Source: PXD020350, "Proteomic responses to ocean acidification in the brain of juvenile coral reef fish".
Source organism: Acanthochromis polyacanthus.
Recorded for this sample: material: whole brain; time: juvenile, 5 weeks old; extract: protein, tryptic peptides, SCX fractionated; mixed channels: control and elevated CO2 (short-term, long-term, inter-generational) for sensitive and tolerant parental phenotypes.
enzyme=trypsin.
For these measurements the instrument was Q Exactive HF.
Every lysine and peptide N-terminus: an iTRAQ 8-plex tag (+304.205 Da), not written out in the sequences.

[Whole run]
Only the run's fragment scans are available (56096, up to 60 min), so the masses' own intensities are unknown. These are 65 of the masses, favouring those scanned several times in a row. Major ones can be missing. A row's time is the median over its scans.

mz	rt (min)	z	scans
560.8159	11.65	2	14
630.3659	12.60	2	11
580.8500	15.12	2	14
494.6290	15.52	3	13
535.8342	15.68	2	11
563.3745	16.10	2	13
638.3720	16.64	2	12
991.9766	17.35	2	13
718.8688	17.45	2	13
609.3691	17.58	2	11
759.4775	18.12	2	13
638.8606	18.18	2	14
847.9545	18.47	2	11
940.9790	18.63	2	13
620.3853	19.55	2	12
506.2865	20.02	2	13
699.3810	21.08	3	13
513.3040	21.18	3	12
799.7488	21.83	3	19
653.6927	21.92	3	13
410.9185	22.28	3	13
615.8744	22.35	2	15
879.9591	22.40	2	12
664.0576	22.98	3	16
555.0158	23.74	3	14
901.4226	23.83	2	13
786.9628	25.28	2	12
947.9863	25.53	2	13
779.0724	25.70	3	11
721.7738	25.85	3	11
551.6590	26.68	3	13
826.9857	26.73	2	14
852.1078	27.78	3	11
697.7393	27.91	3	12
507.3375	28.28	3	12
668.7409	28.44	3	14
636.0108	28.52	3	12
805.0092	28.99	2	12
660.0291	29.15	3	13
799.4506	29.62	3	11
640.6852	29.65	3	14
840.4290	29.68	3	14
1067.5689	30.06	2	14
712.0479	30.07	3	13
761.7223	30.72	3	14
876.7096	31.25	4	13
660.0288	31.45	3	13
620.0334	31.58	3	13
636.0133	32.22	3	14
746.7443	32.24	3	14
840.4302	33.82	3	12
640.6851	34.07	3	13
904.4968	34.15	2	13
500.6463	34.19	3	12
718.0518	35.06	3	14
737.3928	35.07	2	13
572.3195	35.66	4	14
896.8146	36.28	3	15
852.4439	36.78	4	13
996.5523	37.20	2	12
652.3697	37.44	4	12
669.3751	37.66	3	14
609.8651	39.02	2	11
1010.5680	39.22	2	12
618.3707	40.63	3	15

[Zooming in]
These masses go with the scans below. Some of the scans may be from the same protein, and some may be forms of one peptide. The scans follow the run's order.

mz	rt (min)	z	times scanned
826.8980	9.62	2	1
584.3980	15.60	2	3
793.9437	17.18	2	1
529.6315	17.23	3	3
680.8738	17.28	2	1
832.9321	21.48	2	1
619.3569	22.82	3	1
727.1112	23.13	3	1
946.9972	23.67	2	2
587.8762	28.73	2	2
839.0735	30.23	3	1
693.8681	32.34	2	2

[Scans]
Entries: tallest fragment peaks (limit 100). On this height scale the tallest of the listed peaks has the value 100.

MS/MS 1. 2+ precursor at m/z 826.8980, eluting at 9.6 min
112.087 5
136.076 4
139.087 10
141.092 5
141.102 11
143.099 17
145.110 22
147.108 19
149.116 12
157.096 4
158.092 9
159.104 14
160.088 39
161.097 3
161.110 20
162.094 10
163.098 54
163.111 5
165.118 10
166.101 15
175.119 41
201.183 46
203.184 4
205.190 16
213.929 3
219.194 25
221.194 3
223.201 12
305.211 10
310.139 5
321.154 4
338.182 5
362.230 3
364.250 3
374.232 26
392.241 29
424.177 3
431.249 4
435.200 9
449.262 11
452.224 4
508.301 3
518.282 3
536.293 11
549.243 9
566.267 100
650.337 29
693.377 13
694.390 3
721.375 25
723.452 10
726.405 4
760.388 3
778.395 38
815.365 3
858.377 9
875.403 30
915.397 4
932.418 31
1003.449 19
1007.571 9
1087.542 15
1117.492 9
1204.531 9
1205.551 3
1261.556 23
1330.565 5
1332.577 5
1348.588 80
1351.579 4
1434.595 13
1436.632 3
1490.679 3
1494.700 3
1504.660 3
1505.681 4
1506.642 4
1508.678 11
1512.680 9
Potential peptides: {"SGSNAGPPDNNYR": "very high"}
Source protein: Phosphate transporter (A0A3Q1GEH5)
Peak assignments: 112.087 imm. R-NH3; 136.076 imm. Y; 158.092 y1-NH3+; 175.119 y1+; 305.211 intact tag; 310.139 internal PPD; 321.154 y2-NH3+; 338.182 y2+; 364.250 a1+; 392.241 b1+; 431.249 b2-H2O+; 435.200 y3-NH3+; 449.262 b2+; 452.224 y3+; 508.301 a3+; 518.282 b3-H2O+; 536.293 b3+; 549.243 y4-NH3+; 566.267 y4+; 650.337 b4+; 693.377 a5+; 721.375 b5+; 760.388 b6-H2O+; 778.395 b6+; 858.377 y7-NH3+; 875.403 y7+; 915.397 y8-NH3+; 932.418 y8+; 1003.449 y9+; 1087.542 b9+; 1117.492 y10+; 1204.531 y11+; 1261.556 y12+

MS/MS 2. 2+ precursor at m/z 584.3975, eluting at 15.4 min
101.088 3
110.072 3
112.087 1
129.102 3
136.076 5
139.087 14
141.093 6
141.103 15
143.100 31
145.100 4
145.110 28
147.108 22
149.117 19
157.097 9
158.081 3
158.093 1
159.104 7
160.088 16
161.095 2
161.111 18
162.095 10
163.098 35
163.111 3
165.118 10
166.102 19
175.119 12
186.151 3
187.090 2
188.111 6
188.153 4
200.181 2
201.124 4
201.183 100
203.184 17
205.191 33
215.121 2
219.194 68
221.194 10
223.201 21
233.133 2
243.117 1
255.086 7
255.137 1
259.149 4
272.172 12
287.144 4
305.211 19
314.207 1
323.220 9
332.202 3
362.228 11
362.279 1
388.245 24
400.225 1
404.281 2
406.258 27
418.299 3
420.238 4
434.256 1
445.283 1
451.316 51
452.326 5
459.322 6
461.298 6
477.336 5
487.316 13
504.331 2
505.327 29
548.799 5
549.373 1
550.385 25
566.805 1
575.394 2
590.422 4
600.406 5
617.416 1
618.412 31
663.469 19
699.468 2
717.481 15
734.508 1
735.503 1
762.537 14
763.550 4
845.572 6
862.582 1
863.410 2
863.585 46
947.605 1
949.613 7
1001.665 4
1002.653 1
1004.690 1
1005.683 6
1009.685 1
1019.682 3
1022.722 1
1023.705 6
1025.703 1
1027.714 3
Potential peptides: no reliable match

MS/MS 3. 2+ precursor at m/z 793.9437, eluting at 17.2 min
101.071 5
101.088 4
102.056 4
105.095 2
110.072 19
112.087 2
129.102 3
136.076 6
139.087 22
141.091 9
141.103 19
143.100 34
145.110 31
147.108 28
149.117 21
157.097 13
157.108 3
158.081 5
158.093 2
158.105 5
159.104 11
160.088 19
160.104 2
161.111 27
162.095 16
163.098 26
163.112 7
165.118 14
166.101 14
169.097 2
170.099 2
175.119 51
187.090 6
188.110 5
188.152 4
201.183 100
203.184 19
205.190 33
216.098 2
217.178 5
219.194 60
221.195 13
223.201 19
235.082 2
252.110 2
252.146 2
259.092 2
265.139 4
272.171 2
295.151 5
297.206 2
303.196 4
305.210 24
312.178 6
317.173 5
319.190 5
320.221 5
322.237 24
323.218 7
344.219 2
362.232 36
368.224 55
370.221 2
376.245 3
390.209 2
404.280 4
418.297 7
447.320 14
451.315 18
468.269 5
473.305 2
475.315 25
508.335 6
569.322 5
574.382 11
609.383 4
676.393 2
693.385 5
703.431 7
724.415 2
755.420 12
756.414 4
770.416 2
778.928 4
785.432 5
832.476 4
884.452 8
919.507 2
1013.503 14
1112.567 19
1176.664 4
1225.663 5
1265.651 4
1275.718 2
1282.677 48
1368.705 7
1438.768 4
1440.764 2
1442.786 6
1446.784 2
Potential peptides: {"GIVEESVTGVHR": "very high"}
Source protein: Adenosylhomocysteinase like 2 (A0A3Q1H1X3)
Peak assignments: 102.056 imm. E; 110.072 imm. H; 112.087 imm. R-NH3; 157.108 y1-H2O+; 158.093 y1-NH3+; 175.119 y1+; 295.151 y2-NH3+; 312.178 y2+; 362.232 b1+; 447.320 a2+; 468.269 y4+; 475.315 b2+; 569.322 y5+; 574.382 b3+; 703.431 b4+; 755.420 y7+; 785.432 p-NH3++; 832.476 b5+; 884.452 y8+; 919.507 b6+; 1013.503 y9+; 1112.567 y10+; 1176.664 b9+; 1225.663 y11+; 1275.718 b10+

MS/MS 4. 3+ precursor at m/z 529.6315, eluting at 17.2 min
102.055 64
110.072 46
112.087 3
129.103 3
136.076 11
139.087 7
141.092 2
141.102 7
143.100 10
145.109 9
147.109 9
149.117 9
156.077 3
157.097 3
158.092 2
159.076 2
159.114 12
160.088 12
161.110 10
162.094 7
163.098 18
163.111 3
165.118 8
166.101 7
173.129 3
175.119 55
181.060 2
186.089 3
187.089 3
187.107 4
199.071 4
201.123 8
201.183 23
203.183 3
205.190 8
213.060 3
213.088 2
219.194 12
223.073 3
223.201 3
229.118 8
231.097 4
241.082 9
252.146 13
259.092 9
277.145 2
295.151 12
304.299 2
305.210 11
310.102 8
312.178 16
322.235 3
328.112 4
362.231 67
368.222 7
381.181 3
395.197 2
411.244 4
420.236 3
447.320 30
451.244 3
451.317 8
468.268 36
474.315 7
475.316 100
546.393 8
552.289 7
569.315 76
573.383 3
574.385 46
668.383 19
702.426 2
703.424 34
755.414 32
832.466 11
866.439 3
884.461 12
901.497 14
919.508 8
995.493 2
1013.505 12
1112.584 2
Same neutral mass as scan 3, at another charge and at about the same time. The peaks in common include that scan's y1+, y2+, y4+, y5+, y7+, y8+, y9+ and y10+.
Potential peptides: {"GIVEESVTGVHR": "very high"}
Source protein: Adenosylhomocysteinase like 2 (A0A3Q1H1X3)
Peak assignments: 102.055 imm. E; 110.072 imm. H; 112.087 imm. R-NH3; 129.103 internal GV-CO; 157.097 internal GV; 158.092 y1-NH3+; 159.076 internal TG; 159.114 internal SV-CO; 173.129 internal VT-CO; 175.119 y1+; 187.107 internal SV; 201.123 internal VT; 229.118 internal VE; 231.097 internal EE-CO; 241.082 internal EE-H2O; 259.092 internal EE; 295.151 y2-NH3+; 305.210 intact tag; 312.178 y2+; 362.231 b1+; 411.244 y3+; 447.320 a2+; 451.244 y4-NH3+; 468.268 y4+; 475.316 b2+; 546.393 a3+; 552.289 y5-NH3+; 569.315 y5+; 574.385 b3+; 668.383 y6+; 703.424 b4+; 755.414 y7+; 832.466 b5+; 866.439 y8-H2O+; 884.461 y8+; 901.497 b6-H2O+; 919.508 b6+; 995.493 y9-H2O+; 1013.505 y9+; 1112.584 y10+

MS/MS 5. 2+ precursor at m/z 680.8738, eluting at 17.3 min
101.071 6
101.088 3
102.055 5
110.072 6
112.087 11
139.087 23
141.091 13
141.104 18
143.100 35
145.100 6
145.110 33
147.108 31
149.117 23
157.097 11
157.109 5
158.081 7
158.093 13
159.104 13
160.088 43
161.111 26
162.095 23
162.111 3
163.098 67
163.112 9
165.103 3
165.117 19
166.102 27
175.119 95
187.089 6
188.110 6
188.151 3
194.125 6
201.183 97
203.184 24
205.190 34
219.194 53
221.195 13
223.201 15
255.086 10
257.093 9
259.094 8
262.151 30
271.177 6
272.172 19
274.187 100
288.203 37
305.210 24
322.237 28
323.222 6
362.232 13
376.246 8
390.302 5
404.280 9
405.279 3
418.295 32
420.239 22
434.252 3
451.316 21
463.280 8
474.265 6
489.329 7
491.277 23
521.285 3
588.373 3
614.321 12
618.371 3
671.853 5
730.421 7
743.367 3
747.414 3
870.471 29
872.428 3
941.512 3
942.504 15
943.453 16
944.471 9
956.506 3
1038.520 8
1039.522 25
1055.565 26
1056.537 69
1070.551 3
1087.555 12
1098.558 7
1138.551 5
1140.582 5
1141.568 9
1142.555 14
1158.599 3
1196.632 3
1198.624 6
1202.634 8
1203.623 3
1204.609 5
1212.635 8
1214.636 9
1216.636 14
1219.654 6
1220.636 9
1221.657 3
Potential peptides: {"LAEEGPADVR": "very high"}
Source protein: Protocadherin 7b (A0A3Q1G418)
Peak assignments: 102.055 imm. E; 112.087 imm. R-NH3; 157.109 y1-H2O+; 158.093 y1-NH3+; 175.119 y1+; 274.187 y2+; 305.210 intact tag; 390.302 a1+; 418.295 b1+; 489.329 b2+; 614.321 y6+; 618.371 b3+; 743.367 y7+; 747.414 b4+; 872.428 y8+; 943.453 y9+; 1087.555 b8+

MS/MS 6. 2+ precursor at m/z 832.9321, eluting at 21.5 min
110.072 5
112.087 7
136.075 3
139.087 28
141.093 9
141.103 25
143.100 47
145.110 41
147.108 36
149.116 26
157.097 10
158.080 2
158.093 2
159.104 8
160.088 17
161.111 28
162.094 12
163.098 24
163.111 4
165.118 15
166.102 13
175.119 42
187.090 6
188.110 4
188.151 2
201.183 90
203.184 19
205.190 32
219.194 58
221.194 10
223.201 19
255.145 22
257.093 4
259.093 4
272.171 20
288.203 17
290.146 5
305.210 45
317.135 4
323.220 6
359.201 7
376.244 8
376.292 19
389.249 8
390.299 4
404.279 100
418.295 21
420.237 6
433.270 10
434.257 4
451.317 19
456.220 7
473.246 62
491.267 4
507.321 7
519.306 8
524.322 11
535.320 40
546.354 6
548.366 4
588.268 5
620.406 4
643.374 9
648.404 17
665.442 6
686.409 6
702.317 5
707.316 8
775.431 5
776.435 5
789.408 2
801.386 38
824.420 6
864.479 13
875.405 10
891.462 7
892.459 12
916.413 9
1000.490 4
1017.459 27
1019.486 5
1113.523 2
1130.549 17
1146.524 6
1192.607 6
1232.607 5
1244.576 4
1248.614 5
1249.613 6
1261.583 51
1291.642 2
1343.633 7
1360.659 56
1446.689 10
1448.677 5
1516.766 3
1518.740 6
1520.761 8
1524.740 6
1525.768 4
Potential peptides: {"VMITDVNDNSPR": "very high"}
Source protein: Protocadherin 7b (A0A3Q1G418)
Peak assignments: 112.087 imm. R-NH3; 158.093 y1-NH3+; 175.119 y1+; 255.145 y2-NH3+; 272.171 y2+; 305.210 intact tag; 359.201 y3+; 376.292 a1+; 404.279 b1+; 456.220 y4-NH3+; 473.246 y4+; 507.321 a2+; 535.320 b2+; 588.268 y5+; 620.406 a3+; 648.404 b3+; 702.317 y6+; 801.386 y7+; 824.420 p-NH3++; 864.479 b5+; 916.413 y8+; 1017.459 y9+; 1113.523 y10-NH3+; 1130.549 y10+; 1192.607 b8+; 1261.583 y11+

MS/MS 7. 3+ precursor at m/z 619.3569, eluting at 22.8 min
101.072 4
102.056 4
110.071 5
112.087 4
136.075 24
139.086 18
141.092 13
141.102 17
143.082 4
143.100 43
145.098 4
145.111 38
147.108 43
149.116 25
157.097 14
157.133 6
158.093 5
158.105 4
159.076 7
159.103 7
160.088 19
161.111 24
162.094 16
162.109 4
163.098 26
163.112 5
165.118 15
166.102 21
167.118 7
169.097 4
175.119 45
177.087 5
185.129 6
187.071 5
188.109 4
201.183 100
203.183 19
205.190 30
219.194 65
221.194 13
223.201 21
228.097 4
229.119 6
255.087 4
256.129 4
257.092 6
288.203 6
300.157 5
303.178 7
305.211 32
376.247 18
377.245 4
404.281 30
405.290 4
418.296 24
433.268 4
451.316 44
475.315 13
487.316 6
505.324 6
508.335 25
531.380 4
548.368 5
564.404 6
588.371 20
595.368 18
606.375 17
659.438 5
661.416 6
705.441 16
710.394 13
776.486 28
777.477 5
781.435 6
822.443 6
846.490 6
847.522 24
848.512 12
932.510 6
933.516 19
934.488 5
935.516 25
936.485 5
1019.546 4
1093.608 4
Potential peptides: {"VTTVAAIDADSGK": "very high"}
Source protein: Protocadherin 7b (A0A3Q1G418)
Peak assignments: 305.211 intact tag; 404.281 b1+; 451.316 y1+; 487.316 b2-H2O+; 505.324 b2+; 508.335 y2+; 588.371 b3-H2O+; 595.368 y3+; 606.375 b3+; 705.441 b4+; 710.394 y4+; 776.486 b5+; 781.435 y5+; 847.522 b6+

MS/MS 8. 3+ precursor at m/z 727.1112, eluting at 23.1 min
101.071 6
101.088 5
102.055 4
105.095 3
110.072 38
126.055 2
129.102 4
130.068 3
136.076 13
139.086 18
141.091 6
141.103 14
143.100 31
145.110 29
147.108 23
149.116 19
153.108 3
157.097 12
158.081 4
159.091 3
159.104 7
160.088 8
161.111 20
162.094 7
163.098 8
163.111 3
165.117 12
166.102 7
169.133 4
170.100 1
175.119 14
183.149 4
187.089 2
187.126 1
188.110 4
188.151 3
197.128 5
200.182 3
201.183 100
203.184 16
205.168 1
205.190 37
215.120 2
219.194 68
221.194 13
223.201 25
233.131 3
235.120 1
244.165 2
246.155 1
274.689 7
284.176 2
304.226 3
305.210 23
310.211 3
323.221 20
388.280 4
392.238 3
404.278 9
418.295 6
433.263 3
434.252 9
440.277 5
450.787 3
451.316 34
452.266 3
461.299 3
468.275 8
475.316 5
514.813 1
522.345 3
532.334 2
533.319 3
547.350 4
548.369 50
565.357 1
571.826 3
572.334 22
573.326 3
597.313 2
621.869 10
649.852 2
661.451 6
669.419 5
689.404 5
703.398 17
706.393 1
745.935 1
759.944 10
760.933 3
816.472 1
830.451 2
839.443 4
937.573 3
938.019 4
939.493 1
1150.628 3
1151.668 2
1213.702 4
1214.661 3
Potential peptides: {"YKQDVYLLPK": "very high"}
Source protein: Adenosylhomocysteinase like 2 (A0A3Q1H1X3)
Peak assignments: 101.071 imm. Q; 136.076 imm. Y; 274.689 y2++; 305.210 intact tag; 440.277 a1+; 450.787 b2++; 451.316 y1+; 468.275 b1+; 514.813 b3++; 548.369 y2+; 572.334 b4++; 621.869 b5++; 661.451 y3+; 703.398 b6++; 759.944 b7++; 816.472 b8++

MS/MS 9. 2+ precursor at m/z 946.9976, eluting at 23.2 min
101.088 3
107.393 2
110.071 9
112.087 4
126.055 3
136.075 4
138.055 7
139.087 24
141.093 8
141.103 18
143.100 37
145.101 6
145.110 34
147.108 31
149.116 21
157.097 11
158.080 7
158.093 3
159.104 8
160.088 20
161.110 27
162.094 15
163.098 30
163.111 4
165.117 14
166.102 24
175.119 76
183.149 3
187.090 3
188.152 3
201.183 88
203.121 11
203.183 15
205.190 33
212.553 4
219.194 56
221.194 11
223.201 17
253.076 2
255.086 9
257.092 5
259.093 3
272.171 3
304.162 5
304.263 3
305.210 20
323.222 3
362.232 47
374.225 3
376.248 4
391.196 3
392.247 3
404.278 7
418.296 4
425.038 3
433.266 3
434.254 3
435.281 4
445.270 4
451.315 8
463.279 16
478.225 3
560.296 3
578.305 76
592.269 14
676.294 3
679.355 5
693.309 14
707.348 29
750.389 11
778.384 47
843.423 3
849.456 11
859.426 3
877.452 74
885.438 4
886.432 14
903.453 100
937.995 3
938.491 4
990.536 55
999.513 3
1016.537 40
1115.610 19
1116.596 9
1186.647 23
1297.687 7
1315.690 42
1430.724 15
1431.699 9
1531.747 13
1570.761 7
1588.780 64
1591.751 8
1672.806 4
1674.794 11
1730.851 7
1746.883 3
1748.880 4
Potential peptides: {"GTDEAVLPLTGGSSER": "very high"}
Source protein: Phosphate transporter (A0A3Q1GEH5)
Peak assignments: 112.087 imm. R-NH3; 158.093 y1-NH3+; 175.119 y1+; 304.162 y2+; 305.210 intact tag; 362.232 b1+; 391.196 y3+; 435.281 a2+; 445.270 b2-H2O+; 463.279 b2+; 478.225 y4+; 560.296 b3-H2O+; 578.305 b3+; 592.269 y6+; 676.294 y7-NH3+; 679.355 a4+; 693.309 y7+; 707.348 b4+; 750.389 a5+; 778.384 b5+; 849.456 a6+; 877.452 b6+; 885.438 y9-H2O+; 886.432 y9-NH3+; 903.453 y9+; 937.995 p-H2O++; 938.491 p-NH3++; 990.536 b7+; 999.513 y10-NH3+; 1016.537 y10+; 1115.610 y11+; 1186.647 y12+; 1297.687 y13-H2O+; 1315.690 y13+; 1430.724 y14+; 1531.747 y15+

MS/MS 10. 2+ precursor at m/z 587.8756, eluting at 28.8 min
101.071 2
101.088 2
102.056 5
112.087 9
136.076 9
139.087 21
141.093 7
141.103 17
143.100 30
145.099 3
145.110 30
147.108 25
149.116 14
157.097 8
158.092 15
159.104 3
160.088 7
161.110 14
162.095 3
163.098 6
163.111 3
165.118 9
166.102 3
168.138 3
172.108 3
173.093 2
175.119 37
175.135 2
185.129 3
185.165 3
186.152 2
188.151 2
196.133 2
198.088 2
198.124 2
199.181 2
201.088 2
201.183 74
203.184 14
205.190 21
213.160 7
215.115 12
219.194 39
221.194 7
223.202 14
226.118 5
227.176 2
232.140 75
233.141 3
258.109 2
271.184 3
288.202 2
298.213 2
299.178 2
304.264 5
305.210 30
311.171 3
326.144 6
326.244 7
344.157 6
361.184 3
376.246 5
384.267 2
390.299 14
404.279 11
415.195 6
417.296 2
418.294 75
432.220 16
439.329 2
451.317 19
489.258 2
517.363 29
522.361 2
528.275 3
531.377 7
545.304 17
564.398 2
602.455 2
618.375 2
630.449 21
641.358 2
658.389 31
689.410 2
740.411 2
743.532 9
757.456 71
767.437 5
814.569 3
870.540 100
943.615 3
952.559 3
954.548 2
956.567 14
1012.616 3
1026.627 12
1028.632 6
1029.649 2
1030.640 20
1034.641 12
Potential peptides: {"IVLLAEGR": "very high"}
Source protein: Adenosylhomocysteinase like 2 (A0A3Q1H1X3)
Peak assignments: 102.056 imm. E; 112.087 imm. R-NH3; 158.092 y1-NH3+; 175.119 y1+; 215.115 y2-NH3+; 232.140 y2+; 258.109 internal AEG; 298.213 internal LLA; 326.244 internal VLL; 344.157 y3-NH3+; 361.184 y3+; 390.299 a1+; 415.195 y4-NH3+; 418.294 b1+; 432.220 y4+; 517.363 b2+; 528.275 y5-NH3+; 545.304 y5+; 602.455 a3+; 630.449 b3+; 641.358 y6-NH3+; 658.389 y6+; 743.532 b4+; 757.456 y7+; 814.569 b5+; 943.615 b6+

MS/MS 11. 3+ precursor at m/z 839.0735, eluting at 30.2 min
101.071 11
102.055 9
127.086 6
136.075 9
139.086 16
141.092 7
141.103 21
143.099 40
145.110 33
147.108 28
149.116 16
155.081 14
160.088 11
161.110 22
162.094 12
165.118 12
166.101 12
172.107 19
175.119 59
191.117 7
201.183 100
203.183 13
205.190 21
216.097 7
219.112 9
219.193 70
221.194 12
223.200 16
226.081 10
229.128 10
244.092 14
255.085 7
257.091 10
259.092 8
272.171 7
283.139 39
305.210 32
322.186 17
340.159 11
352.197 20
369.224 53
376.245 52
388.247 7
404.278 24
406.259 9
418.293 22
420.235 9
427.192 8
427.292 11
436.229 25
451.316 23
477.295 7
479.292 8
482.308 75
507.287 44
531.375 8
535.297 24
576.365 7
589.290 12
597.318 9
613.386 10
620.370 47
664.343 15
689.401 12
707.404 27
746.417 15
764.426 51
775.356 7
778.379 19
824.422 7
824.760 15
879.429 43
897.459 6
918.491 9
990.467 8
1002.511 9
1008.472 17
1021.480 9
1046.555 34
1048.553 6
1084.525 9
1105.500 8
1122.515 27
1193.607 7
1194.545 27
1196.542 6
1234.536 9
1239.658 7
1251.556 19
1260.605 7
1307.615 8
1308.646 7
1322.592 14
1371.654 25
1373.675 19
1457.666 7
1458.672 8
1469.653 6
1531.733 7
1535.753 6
Potential peptides: {"AMLSGPGQFAENETNEVNFR": "very high"}
Source protein: Elongin-C (A0A3Q1FUH1)
Peak assignments: 101.071 imm. Q; 102.055 imm. E; 175.119 y1+; 283.139 internal PGQ; 305.210 intact tag; 322.186 y2+; 340.159 internal GPGQ; 376.245 b1+; 436.229 y3+; 479.292 a2+; 507.287 b2+; 535.297 y4+; 620.370 b3+; 664.343 y5+; 689.401 b4-H2O+; 707.404 b4+; 746.417 b5-H2O+; 764.426 b5+; 778.379 y6+; 879.429 y7+; 918.491 b7+; 990.467 y8-H2O+; 1008.472 y8+; 1046.555 b8+; 1122.515 y9+; 1234.536 y10-NH3+; 1251.556 y10+; 1322.592 y11+; 1469.653 y12+

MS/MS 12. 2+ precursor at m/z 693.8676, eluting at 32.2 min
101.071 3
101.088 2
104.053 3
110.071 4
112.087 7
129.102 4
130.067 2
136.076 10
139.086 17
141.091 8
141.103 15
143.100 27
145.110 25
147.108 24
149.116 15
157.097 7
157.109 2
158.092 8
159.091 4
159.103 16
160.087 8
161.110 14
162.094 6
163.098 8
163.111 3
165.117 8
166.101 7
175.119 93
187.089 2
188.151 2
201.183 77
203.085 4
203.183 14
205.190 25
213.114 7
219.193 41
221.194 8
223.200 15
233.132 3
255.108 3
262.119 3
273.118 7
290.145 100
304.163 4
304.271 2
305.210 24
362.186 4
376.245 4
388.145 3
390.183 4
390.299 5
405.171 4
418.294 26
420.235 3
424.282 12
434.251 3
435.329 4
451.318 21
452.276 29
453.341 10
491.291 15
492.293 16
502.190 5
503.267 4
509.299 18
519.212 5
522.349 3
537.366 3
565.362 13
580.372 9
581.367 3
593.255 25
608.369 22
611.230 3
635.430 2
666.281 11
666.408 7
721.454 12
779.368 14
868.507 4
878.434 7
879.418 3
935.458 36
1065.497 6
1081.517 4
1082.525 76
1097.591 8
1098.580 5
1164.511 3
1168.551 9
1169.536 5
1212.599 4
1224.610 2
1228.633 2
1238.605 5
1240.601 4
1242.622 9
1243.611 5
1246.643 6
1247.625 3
Potential peptides: {"FGVLFNDDR": "very high"}
Source protein: Costars family protein ABRACL (A0A3Q1FV66)
Peak assignments: 112.087 imm. R-NH3; 157.109 y1-H2O+; 158.092 y1-NH3+; 175.119 y1+; 273.118 y2-NH3+; 290.145 y2+; 305.210 intact tag; 388.145 y3-NH3+; 390.183 y6++; 405.171 y3+; 424.282 a1+; 452.276 b1+; 491.291 b2-H2O+; 502.190 y4-NH3+; 509.299 b2+; 519.212 y4+; 580.372 a3+; 608.369 b3+; 666.281 y5+; 721.454 b4+; 779.368 y6+; 868.507 b5+; 878.434 y7+; 935.458 y8+; 1097.591 b7+; 1212.599 b8+

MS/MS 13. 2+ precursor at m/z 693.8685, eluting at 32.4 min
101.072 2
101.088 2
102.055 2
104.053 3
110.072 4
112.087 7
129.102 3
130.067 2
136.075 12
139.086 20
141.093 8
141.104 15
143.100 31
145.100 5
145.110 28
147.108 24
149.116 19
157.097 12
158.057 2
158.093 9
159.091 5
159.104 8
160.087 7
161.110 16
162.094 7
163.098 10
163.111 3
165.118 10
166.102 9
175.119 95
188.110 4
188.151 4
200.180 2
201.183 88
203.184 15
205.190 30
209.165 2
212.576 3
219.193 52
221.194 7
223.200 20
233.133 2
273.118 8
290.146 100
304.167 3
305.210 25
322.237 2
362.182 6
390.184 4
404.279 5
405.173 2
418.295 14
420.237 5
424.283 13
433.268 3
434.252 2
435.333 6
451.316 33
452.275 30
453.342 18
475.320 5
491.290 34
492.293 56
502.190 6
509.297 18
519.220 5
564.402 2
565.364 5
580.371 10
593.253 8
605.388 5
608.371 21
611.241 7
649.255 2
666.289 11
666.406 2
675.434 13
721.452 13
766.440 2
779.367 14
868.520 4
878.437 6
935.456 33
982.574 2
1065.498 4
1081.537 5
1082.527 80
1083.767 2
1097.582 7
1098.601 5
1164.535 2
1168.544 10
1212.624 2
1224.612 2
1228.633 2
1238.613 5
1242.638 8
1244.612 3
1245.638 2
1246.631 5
The same precursor as scan 12 and at about the same time. Shared peaks include scan 12's y2+, y3+, y4+, y5+, y6+, y6++, y7+ and y8+.
Potential peptides: {"FGVLFNDDR": "very high"}
Source protein: Costars family protein ABRACL (A0A3Q1FV66)
Peak assignments: 112.087 imm. R-NH3; 158.093 y1-NH3+; 175.119 y1+; 273.118 y2-NH3+; 290.146 y2+; 305.210 intact tag; 390.184 y6++; 405.173 y3+; 424.283 a1+; 452.275 b1+; 491.290 b2-H2O+; 502.190 y4-NH3+; 509.297 b2+; 519.220 y4+; 580.371 a3+; 608.371 b3+; 649.255 y5-NH3+; 666.289 y5+; 721.452 b4+; 779.367 y6+; 868.520 b5+; 878.437 y7+; 935.456 y8+; 982.574 b6+; 1097.582 b7+; 1212.624 b8+

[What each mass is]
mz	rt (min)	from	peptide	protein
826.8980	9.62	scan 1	SGSNAGPPDNNYR	Phosphate transporter (A0A3Q1GEH5)
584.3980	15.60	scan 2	unknown	-
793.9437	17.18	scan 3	GIVEESVTGVHR	Adenosylhomocysteinase like 2 (A0A3Q1H1X3)
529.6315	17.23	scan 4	GIVEESVTGVHR	Adenosylhomocysteinase like 2 (A0A3Q1H1X3)
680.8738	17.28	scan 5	LAEEGPADVR	Protocadherin 7b (A0A3Q1G418)
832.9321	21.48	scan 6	VMITDVNDNSPR	Protocadherin 7b (A0A3Q1G418)
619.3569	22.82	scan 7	VTTVAAIDADSGK	Protocadherin 7b (A0A3Q1G418)
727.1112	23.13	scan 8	YKQDVYLLPK	Adenosylhomocysteinase like 2 (A0A3Q1H1X3)
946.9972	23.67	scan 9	GTDEAVLPLTGGSSER	Phosphate transporter (A0A3Q1GEH5)
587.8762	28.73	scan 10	IVLLAEGR	Adenosylhomocysteinase like 2 (A0A3Q1H1X3)
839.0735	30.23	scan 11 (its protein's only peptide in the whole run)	AMLSGPGQFAENETNEVNFR	Elongin-C (A0A3Q1FUH1) (rests on one peptide)
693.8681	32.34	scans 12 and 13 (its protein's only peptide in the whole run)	FGVLFNDDR	Costars family protein ABRACL (A0A3Q1FV66) (rests on one peptide)

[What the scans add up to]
- Scans 1 and 9: 2 peptides of Phosphate transporter (A0A3Q1GEH5). These scans cover residues 282-297 and 383-395 of its 679 residues.
- Scans 3, 4, 8 and 10: 3 peptides of Adenosylhomocysteinase like 2 (A0A3Q1H1X3). These scans cover residues 321-332, 505-512 and 548-557 of its 601 residues.
- Scans 5, 6 and 7: 3 peptides of Protocadherin 7b (A0A3Q1G418). These scans cover residues 33-42, 263-274 and 521-533 of its 1255 residues.